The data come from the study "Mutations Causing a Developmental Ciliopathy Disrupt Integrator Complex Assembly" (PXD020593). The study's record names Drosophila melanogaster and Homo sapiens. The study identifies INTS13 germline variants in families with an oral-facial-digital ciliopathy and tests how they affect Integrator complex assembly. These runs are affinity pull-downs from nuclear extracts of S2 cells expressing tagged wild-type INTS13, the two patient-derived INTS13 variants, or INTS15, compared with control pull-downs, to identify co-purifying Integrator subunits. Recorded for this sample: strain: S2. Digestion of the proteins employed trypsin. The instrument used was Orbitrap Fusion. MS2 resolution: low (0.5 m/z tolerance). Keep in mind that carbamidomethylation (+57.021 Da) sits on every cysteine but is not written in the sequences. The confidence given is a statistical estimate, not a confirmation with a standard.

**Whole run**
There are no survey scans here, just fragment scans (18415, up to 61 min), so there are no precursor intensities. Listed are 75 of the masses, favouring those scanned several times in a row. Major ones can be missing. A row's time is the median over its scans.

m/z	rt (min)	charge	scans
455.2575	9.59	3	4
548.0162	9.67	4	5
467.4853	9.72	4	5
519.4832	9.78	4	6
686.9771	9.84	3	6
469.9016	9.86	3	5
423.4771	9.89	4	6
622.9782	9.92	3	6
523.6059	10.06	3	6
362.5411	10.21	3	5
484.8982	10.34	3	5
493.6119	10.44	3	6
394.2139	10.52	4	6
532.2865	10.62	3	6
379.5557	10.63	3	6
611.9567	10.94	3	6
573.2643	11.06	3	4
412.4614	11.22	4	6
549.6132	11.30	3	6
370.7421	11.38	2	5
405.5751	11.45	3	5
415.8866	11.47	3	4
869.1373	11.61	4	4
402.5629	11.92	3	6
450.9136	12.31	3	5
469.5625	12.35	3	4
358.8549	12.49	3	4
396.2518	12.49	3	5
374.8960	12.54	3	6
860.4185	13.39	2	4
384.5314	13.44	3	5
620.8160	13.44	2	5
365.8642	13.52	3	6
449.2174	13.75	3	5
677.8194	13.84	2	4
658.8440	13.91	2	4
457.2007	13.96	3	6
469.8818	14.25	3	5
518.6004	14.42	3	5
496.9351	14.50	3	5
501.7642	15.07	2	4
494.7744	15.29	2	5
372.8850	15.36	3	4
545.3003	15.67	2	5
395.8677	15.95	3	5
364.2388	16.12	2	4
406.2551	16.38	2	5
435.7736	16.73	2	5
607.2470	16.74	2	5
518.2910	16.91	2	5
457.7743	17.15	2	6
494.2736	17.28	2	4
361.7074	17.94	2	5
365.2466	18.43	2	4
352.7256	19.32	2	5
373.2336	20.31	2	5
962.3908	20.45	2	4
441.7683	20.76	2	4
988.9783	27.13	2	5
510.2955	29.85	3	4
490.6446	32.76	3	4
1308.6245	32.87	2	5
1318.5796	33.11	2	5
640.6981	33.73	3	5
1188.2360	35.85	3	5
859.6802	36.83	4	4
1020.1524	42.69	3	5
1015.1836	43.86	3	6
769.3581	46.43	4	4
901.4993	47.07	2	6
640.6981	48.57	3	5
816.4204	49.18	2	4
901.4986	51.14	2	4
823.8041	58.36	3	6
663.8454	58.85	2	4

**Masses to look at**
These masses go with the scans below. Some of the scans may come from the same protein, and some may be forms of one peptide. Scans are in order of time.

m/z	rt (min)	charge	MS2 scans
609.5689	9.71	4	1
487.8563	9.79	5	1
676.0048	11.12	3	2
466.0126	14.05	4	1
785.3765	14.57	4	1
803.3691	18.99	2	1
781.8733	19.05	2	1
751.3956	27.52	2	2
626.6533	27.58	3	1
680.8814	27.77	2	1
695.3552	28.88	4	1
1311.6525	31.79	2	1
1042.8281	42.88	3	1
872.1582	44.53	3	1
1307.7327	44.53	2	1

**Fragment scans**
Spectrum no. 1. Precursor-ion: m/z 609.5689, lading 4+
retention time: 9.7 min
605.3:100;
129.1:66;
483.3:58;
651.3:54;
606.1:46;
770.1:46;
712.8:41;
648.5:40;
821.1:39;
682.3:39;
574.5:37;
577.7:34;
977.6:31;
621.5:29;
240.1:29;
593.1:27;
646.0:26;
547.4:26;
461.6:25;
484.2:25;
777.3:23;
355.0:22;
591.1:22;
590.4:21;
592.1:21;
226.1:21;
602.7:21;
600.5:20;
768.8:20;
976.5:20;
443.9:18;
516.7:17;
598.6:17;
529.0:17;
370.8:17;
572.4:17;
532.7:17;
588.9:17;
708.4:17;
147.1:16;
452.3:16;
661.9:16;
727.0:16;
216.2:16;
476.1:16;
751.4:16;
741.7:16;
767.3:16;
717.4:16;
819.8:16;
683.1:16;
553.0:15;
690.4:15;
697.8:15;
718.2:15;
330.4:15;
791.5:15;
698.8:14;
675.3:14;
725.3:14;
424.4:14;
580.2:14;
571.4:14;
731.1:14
Assignment: KPEEPTLSEEDSKPTPNKRPR
Estimated probability: 99%
Alternatives: none found
What each peak is: 226.1: b2, 355.0: b3, 483.3: y8^2, 591.1: y10^2, 605.3: precursor-18^4, 648.5: y11^2, 651.3: y17^3, 682.3: b6, 712.8: y12^2, 767.3: y6, 770.1: y20^3, 777.3: y13^2 or b7-18, 821.1: y14^2, 976.5: y17^2

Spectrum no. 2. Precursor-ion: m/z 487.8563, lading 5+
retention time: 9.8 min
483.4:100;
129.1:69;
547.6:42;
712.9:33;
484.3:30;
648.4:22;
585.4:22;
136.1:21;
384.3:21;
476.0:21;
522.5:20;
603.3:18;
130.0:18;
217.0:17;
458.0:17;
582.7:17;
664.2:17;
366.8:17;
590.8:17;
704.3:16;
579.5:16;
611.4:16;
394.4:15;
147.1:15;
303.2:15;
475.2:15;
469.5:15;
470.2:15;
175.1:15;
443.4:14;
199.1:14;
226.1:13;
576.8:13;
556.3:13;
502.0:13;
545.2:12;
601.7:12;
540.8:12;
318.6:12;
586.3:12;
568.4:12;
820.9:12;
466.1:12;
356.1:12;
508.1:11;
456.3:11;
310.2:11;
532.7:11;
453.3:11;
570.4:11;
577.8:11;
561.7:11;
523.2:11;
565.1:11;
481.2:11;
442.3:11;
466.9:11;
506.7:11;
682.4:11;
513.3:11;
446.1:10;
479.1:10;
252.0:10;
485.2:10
Same neutral mass as scan 1, at another charge and at about the same time. Recurring here: that scan's b2, b6, y8^2, y10^2, y11^2, y12^2 and y14^2.
Assignment: KPEEPTLSEEDSKPTPNKRPR
Estimated probability: 99%
Alternatives: none found
What each peak is: 175.1: y1, 226.1: b2, 483.4: y8^2, 547.6: y14^3 or y9^2, 556.3: y4, 590.8: y10^2, 648.4: y11^2, 682.4: b6, 712.9: y12^2, 820.9: y14^2

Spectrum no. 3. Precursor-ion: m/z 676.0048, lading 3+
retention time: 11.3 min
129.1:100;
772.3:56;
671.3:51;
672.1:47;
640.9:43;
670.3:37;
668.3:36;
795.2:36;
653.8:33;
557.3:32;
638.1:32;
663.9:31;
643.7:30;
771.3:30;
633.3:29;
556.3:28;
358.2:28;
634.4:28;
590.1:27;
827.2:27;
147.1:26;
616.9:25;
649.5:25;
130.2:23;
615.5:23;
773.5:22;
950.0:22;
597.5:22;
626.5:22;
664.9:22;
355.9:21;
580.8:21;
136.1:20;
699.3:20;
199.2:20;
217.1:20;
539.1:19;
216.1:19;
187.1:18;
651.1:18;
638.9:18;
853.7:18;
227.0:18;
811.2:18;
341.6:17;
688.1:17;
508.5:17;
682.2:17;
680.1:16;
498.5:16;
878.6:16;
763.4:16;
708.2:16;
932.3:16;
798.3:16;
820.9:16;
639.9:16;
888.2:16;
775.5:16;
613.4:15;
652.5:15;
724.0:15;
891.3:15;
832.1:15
Relative to scan 2, the neutral mass is about 409.25 Da lighter. Recurring here: that scan's b6. Shifted by that mass, divided by the ion's charge: scan 2's y4 to 147.1 (y1 here), y12^2 to 508.5 (y9^2 here).
Assignment: KPEEPTLSEEDSKPTPNK
Estimated probability: 99%
Alternatives: none found
What each peak is: 129.1: y1-18, 147.1: y1, 341.6: b6^2, 358.2: y3, 508.5: y9^2, 556.3: y5, 557.3: b15^3, 670.3: precursor-18^3, 682.2: b6, 772.3: y14^2, 775.5: b14-18^2

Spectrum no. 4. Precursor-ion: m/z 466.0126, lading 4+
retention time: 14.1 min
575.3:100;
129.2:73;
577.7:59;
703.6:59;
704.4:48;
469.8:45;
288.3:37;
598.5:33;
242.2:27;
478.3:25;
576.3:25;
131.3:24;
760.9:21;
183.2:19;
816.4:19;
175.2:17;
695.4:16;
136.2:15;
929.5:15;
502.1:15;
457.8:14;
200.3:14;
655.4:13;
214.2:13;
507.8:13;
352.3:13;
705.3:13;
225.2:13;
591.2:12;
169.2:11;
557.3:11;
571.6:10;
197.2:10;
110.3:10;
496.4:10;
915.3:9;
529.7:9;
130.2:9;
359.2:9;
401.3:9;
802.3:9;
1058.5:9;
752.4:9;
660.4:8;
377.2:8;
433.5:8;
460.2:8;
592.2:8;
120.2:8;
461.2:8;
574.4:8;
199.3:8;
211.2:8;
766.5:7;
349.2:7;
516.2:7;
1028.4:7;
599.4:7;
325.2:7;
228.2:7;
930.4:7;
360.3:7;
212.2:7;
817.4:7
Assignment: IQVNPNHEIIKPTTTR
Estimated probability: 99%
Alternatives: none found
What each peak is: 110.3: immonium H, 175.2: y1, 214.2: a2, 225.2: b2-17, 228.2: b4^2, 242.2: b2, 288.3: y5^2, 352.3: y6^2, 359.2: y3-18, 377.2: y3, 457.8: b8-18^2, 460.2: y4-18, 469.8: y12^3, 478.3: y4, 507.8: y13^3, 529.7: y9^2 or b14^3, 557.3: y5-18 or b15-18^3, 575.3: y5, 576.3: y5 isotope, 598.5: y10^2, 655.4: y11^2, 703.6: y6 or y12^2, 760.9: y13^2, 816.4: y7, 817.4: y7 isotope, 929.5: y8, 930.4: y8 isotope, 1058.5: y9

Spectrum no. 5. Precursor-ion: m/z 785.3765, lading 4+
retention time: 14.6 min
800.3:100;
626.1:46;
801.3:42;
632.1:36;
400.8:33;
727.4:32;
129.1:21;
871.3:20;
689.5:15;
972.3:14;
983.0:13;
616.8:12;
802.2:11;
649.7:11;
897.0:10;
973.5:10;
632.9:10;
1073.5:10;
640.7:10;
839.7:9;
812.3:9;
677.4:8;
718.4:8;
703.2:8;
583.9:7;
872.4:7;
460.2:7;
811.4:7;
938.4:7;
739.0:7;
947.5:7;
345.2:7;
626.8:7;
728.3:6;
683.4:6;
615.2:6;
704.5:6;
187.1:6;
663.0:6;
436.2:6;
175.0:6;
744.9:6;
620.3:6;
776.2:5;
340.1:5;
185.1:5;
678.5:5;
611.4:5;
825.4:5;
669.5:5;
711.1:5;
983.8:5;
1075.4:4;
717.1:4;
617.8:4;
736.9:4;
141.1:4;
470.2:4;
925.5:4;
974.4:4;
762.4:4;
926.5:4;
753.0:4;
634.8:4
Assignment: DVKPKEDPQETGEPAGNTATTTAPAGDDAVR
Estimated probability: 99%
Alternatives: none found
What each peak is: 175.0: y1, 345.2: y3, 400.8: y8^2, 436.2: y9^2, 460.2: y4, 615.2: y6-17, 632.1: y6 or b18^3, 689.5: b20^3, 703.2: y7, 727.4: b13^2, 800.3: y8, 801.3: y8 isotope, 811.4: b15^2, 812.3: b7, 839.7: b16^2, 871.3: y9, 872.4: y9 isotope, 897.0: b17^2, 947.5: b18^2, 972.3: y10, 973.5: y10 isotope, 983.0: b19^2, 1073.5: y11

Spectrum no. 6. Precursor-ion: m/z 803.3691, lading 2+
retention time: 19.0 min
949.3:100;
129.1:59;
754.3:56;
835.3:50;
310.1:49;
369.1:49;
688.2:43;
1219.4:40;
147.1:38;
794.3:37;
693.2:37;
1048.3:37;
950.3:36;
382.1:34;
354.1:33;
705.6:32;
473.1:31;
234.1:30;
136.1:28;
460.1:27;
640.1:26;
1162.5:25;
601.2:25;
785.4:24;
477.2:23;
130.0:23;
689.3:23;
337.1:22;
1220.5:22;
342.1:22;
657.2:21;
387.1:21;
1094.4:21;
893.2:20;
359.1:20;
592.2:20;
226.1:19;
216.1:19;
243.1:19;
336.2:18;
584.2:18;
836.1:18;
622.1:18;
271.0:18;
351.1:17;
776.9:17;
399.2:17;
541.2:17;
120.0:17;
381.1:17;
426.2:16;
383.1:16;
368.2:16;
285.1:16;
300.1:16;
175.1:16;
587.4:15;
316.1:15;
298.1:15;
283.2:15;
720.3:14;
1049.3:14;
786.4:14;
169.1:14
Assignment: GGGSGAGNVNFSQYYK
Estimated probability: 99%
Alternatives: none found
What each peak is: 120.0: immonium F, 129.1: y1-18, 136.1: immonium Y, 147.1: y1, 298.1: b5-18, 310.1: y2, 316.1: b5, 359.1: a6, 369.1: b6-18, 387.1: b6, 426.2: b7-18, 473.1: y3, 541.2: b8-17, 584.2: y4-17, 601.2: y4, 640.1: b9-17, 657.2: b9, 688.2: y5, 689.3: y5 isotope, 794.3: precursor-18^2, 835.3: y6, 836.1: y6 isotope, 949.3: y7, 950.3: y7 isotope, 1048.3: y8, 1049.3: y8 isotope, 1162.5: y9, 1219.4: y10, 1220.5: y10 isotope

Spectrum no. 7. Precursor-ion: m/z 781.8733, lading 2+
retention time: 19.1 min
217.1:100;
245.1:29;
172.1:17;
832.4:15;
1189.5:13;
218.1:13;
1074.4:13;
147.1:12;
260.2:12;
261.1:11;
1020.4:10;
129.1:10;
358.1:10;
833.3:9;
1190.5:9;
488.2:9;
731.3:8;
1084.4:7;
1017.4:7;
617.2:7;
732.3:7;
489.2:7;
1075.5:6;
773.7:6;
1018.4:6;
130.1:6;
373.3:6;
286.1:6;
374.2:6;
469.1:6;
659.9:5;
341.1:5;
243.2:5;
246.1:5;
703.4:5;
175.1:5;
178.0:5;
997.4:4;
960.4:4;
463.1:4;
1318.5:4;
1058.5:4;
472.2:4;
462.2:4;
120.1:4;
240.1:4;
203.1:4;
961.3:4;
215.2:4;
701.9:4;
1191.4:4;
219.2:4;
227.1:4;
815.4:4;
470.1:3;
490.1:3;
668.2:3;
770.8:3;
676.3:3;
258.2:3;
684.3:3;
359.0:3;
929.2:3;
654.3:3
Assignment: MIEDGGQTNEDILK
Estimated probability: 99%
Alternatives: none found
What each peak is: 129.1: y1-18, 147.1: y1, 217.1: a2, 227.1: b2-18, 243.2: y2-17, 245.1: b2, 260.2: y2, 373.3: y3, 374.2: b3, 488.2: y4, 489.2: b4, 617.2: y5, 659.9: y12^2, 731.3: b7 or y6, 832.4: y7, 833.3: y7 isotope, 960.4: y8, 1017.4: y9, 1058.5: b10-17, 1074.4: y10, 1189.5: y11, 1190.5: b11, 1191.4: b11 isotope

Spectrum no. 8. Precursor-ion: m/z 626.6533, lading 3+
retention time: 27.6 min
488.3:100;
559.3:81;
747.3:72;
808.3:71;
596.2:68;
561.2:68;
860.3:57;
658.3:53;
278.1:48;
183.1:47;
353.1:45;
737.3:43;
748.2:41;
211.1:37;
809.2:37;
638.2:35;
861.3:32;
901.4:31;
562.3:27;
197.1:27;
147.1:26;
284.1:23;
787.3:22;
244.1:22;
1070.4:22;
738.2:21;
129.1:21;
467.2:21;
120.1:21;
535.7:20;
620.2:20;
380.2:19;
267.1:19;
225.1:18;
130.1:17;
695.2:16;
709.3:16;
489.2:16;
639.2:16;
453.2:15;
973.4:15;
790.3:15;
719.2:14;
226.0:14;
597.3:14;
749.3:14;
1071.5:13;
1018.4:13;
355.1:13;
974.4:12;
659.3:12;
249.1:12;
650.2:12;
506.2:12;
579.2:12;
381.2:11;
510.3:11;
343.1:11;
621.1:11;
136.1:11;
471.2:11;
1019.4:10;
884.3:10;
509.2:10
Assignment: EHIEEVAPLIGEPWMK
Estimated probability: 99%
Alternatives: none found
What each peak is: 147.1: y1, 249.1: b2-18, 267.1: b2, 278.1: y2, 380.2: b3, 453.2: b8^2, 509.2: b4, 535.7: y9^2, 561.2: y4, 562.3: y4 isotope, 620.2: b5-18, 638.2: b5, 639.2: b5 isotope, 650.2: b12-18^2, 709.3: a6, 719.2: b6-18, 737.3: b6, 738.2: b6 isotope, 747.3: y6, 748.2: y6 isotope, 790.3: b7-18, 808.3: b7, 809.2: b7 isotope, 860.3: y7, 861.3: y7 isotope, 973.4: y8, 1018.4: b9, 1019.4: b9 isotope, 1070.4: y9, 1071.5: y9 isotope

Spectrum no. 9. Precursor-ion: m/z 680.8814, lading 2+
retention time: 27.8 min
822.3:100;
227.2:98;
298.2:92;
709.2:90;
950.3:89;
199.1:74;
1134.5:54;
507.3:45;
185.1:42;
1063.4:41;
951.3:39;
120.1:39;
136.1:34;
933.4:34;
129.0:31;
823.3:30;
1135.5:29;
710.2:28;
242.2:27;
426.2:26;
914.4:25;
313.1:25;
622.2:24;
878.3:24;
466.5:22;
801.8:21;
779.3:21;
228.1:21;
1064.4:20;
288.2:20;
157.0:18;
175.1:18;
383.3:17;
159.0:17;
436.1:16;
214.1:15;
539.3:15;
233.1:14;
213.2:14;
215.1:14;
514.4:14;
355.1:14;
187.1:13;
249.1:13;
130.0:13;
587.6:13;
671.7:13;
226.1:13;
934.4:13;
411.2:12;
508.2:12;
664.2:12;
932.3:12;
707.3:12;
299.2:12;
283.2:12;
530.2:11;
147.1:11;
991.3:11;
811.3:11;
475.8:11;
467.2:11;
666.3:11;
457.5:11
Assignment: LLALQLSDANFR
Estimated probability: 99%
Alternatives: none found
What each peak is: 120.1: immonium F, 157.0: y1-18, 175.1: y1, 199.1: a2, 227.2: b2, 298.2: b3, 355.1: y6^2, 383.3: a4, 411.2: b4, 436.1: y3, 475.8: y8^2, 507.3: y4, 508.2: y4 isotope, 539.3: b5, 622.2: y5, 671.7: precursor-18^2, 709.2: y6, 710.2: y6 isotope, 822.3: y7, 823.3: y7 isotope, 933.4: y8-17, 934.4: y8-17 isotope, 950.3: y8, 951.3: y8 isotope, 1063.4: y9, 1064.4: y9 isotope, 1134.5: y10, 1135.5: y10 isotope

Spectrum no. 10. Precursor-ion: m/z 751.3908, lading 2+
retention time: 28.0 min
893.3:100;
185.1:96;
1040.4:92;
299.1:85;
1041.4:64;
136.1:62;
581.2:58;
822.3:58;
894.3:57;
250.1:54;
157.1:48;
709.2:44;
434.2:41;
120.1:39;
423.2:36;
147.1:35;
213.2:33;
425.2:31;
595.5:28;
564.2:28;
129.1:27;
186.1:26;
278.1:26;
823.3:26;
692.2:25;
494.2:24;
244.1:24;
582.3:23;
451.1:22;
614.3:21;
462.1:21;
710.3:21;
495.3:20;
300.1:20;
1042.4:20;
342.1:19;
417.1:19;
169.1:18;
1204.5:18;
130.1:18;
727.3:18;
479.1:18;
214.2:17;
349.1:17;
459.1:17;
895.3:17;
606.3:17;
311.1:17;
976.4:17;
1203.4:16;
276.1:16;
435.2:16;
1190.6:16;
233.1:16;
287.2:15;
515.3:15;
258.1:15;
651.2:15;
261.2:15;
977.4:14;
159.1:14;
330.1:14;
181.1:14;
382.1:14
Assignment: LANYFALQSAFEK
Estimated probability: 99%
Alternatives: none found
What each peak is: 120.1: immonium F, 129.1: y1-18, 136.1: immonium Y, 147.1: y1, 157.1: a2, 185.1: b2, 258.1: y2-18, 276.1: y2, 299.1: b3, 423.2: y3, 434.2: a4, 462.1: b4, 494.2: y4, 564.2: y5-17, 581.2: y5, 582.3: y5 isotope, 709.2: y6, 710.3: y6 isotope, 822.3: y7, 823.3: y7 isotope, 893.3: y8, 894.3: y8 isotope, 1040.4: y9, 1041.4: y9 isotope, 1203.4: y10

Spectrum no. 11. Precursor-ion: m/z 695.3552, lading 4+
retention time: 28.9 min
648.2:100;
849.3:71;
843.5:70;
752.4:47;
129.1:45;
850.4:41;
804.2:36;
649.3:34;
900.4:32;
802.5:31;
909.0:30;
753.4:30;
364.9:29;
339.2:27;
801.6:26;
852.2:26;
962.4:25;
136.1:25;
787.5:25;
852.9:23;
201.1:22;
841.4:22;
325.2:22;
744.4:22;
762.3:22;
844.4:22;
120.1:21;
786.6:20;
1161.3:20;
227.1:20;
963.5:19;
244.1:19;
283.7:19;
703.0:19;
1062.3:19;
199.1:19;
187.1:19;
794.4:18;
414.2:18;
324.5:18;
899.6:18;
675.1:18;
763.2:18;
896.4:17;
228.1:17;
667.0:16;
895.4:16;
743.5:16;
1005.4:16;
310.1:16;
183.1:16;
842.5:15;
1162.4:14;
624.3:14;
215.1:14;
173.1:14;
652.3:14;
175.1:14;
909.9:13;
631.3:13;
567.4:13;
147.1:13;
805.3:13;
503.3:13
Assignment: RAGECTEEEVDKVVTIISNPLQYK
Estimated probability: 99%
Alternatives: none found
What each peak is: 129.1: a1, 136.1: immonium Y, 147.1: y1, 310.1: y2, 414.2: b4, 631.3: y5-17, 648.2: y5, 649.3: y5 isotope, 703.0: b12^2, 752.4: b13^2 or y13^2, 762.3: y6, 804.2: b7, 805.3: b7 isotope, 843.5: b15-18^2, 849.3: y7, 850.4: y7 isotope, 852.2: b15^2, 900.4: b16-17^2 or b16-18^2, 909.0: b16^2, 962.4: y8, 963.5: y8 isotope, 1062.3: b9, 1161.3: b10, 1162.4: b10 isotope

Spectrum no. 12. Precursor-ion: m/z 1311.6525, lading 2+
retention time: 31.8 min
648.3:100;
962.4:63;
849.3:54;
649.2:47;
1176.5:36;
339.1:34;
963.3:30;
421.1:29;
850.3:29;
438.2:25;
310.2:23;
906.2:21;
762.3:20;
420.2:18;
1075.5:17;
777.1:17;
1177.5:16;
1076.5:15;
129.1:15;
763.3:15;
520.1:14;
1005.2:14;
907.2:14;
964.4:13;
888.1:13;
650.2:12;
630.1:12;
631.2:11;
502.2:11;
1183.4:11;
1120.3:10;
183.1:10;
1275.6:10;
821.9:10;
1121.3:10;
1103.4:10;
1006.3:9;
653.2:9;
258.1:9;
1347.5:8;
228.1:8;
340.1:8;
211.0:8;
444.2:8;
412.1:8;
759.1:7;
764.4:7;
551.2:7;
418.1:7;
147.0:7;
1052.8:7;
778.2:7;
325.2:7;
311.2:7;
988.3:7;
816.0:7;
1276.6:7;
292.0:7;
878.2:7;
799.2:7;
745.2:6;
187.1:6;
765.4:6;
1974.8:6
Against scan 11, the neutral mass is about 156.10 Da lighter. The peaks in common include that scan's y1, y2, y5, y6, y7 and y8. Moved by the same mass: scan 11's b4 to 258.1 (b3 here), b9 to 906.2 (b8 here), b10 to 1005.2 (b9 here).
Assignment: AGECTEEEVDKVVTIISNPLQYK
Estimated probability: 99%
Alternatives: none found
What each peak is: 129.1: b2 or y1-18, 147.0: y1, 258.1: b3, 292.0: y2-18, 310.2: y2, 418.1: b4, 420.2: y3-18, 421.1: y3-17, 438.2: y3, 551.2: y4, 630.1: b6-18, 648.3: y5, 649.2: y5 isotope, 745.2: y6-17, 759.1: b7-18, 762.3: y6, 777.1: b7, 778.2: b7 isotope, 821.9: b15-18^2, 849.3: y7, 850.3: y7 isotope, 878.2: a8, 888.1: b8-18, 906.2: b8, 907.2: b8 isotope, 962.4: y8, 963.3: y8 isotope, 1005.2: b9, 1006.3: b9 isotope, 1052.8: y18^2, 1075.5: y9, 1120.3: b10, 1176.5: y10, 1177.5: y10 isotope, 1183.4: y20^2, 1275.6: y11, 1276.6: y11 isotope, 1347.5: b12, 1974.8: b18

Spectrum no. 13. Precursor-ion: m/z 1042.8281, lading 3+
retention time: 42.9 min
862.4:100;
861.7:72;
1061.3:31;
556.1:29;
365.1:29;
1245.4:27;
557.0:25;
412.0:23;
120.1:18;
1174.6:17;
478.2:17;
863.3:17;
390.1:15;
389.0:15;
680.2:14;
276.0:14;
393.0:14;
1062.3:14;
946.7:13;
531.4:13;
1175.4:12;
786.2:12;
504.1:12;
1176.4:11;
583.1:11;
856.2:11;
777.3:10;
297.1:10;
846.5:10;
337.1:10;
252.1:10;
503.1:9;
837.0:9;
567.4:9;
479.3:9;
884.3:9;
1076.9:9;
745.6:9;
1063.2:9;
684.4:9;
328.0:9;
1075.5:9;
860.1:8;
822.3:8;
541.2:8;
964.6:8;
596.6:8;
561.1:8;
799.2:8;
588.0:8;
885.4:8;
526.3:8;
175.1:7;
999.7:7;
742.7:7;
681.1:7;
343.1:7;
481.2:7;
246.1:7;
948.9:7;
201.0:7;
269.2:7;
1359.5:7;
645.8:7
Assignment: CDINPAQDFIETPPGILALDCMVYFAR
Estimated probability: 99%
Alternatives: none found
What each peak is: 120.1: immonium F, 175.1: y1, 246.1: y2, 252.1: b4^2, 276.0: b2, 328.0: y5^2, 389.0: b3, 393.0: y3, 503.1: b4, 531.4: y8^2 or b9^2, 556.1: y4, 583.1: b5-17, 786.2: y6, 799.2: b7, 862.4: y15^2, 1061.3: y8 or b9, 1174.6: y9 or b10, 1245.4: y10

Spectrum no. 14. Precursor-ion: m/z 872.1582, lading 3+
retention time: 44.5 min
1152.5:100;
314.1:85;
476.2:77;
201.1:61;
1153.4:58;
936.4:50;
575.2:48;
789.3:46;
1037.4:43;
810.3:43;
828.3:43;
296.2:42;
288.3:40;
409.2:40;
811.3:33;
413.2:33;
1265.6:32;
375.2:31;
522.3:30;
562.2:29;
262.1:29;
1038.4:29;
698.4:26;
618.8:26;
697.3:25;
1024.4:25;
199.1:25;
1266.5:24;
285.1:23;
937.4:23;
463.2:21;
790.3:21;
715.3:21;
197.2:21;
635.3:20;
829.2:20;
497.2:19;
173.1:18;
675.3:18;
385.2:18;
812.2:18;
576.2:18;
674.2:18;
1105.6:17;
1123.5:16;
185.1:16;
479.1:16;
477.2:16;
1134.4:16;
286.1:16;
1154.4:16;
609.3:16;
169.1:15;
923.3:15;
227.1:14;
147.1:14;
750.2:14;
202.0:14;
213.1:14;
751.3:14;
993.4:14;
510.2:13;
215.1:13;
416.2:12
Assignment: AEIVSNTIPVVLLIDTFDVVTLDK
Estimated probability: 99%
Alternatives: none found
What each peak is: 147.1: y1, 173.1: a2, 201.1: b2, 262.1: y2, 288.3: y5^2, 314.1: b3, 375.2: y3, 385.2: a4, 413.2: b4, 476.2: y4, 477.2: y4 isotope, 575.2: y5, 576.2: y5 isotope, 618.8: b12^2, 674.2: y6, 675.3: b13^2, 697.3: b7-18, 715.3: b7, 789.3: y7, 790.3: y7 isotope, 810.3: b8-18, 828.3: b8, 829.2: b8 isotope, 936.4: y8, 937.4: y8 isotope, 1024.4: b10, 1037.4: y9, 1038.4: y9 isotope, 1105.6: b11-18, 1123.5: b11, 1152.5: y10, 1153.4: y10 isotope, 1265.6: y11, 1266.5: y11 isotope

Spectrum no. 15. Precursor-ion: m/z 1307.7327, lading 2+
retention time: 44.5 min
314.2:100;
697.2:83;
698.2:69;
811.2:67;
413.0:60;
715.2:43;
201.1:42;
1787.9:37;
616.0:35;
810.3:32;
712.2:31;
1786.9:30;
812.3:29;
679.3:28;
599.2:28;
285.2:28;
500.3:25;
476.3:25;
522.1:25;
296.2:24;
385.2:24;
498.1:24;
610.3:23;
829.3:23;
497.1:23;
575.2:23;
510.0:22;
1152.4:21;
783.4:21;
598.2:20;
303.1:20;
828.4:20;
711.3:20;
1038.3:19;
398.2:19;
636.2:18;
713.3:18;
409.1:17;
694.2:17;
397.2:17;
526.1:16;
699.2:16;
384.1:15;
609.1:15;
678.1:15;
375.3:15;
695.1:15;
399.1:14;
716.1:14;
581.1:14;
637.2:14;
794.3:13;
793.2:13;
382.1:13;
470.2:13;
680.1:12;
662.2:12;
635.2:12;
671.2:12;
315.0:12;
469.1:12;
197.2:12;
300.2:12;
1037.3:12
Same neutral mass as scan 14, at another charge and at about the same time. Recurring here: scan 14's b2, b3, b7, b8, y3 and y4.
Assignment: AEIVSNTIPVVLLIDTFDVVTLDK
Estimated probability: 90%
Alternatives: none found
What each peak is: 201.1: b2, 296.2: b3-18, 314.2: b3, 375.3: y3, 385.2: a4, 476.3: y4, 500.3: b5, 697.2: b7-18, 715.2: b7, 716.1: b7 isotope, 810.3: b8-18, 828.4: b8

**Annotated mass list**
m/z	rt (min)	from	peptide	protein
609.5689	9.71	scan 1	KPEEPTLSEEDSKPTPNKRPR	Hpr1
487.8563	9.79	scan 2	KPEEPTLSEEDSKPTPNKRPR	Hpr1
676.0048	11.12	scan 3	KPEEPTLSEEDSKPTPNK	Hpr1
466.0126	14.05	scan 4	IQVNPNHEIIKPTTTR	DnaJ-1
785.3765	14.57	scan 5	DVKPKEDPQETGEPAGNTATTTAPAGDDAVR	eIF4E1
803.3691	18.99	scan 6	GGGSGAGNVNFSQYYK	Ced-12
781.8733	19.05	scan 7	MIEDGGQTNEDILK	Ced-12
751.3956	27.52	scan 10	LANYFALQSAFEK	Hpr1
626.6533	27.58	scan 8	EHIEEVAPLIGEPWMK	Hpr1
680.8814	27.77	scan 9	LLALQLSDANFR	Hpr1
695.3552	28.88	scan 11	RAGECTEEEVDKVVTIISNPLQYK	RpS18
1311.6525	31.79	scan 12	AGECTEEEVDKVVTIISNPLQYK	RpS18
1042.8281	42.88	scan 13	CDINPAQDFIETPPGILALDCMVYFAR	Ced-12
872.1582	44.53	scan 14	AEIVSNTIPVVLLIDTFDVVTLDK	Hpr1
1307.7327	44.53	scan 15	AEIVSNTIPVVLLIDTFDVVTLDK	Hpr1

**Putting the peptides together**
- Scans 1, 2, 3, 8, 9, 10, 14 and 15: 6 peptides of Hpr1 (Hpr1, Q9VNI8). These scans cover residues 15-27, 92-115, 317-328, 411-431 and 607-622 of its 701 residues.
- Scans 6, 7 and 13: 3 peptides of RE62284p (Ced-12, Q8MS15). These scans cover residues 139-152, 340-355 and 361-387 of its 724 residues.
- Scans 11 and 12: 2 peptides of Small ribosomal subunit protein uS13 (RpS18, P41094). These scans cover residues 55-78 of its 152 residues.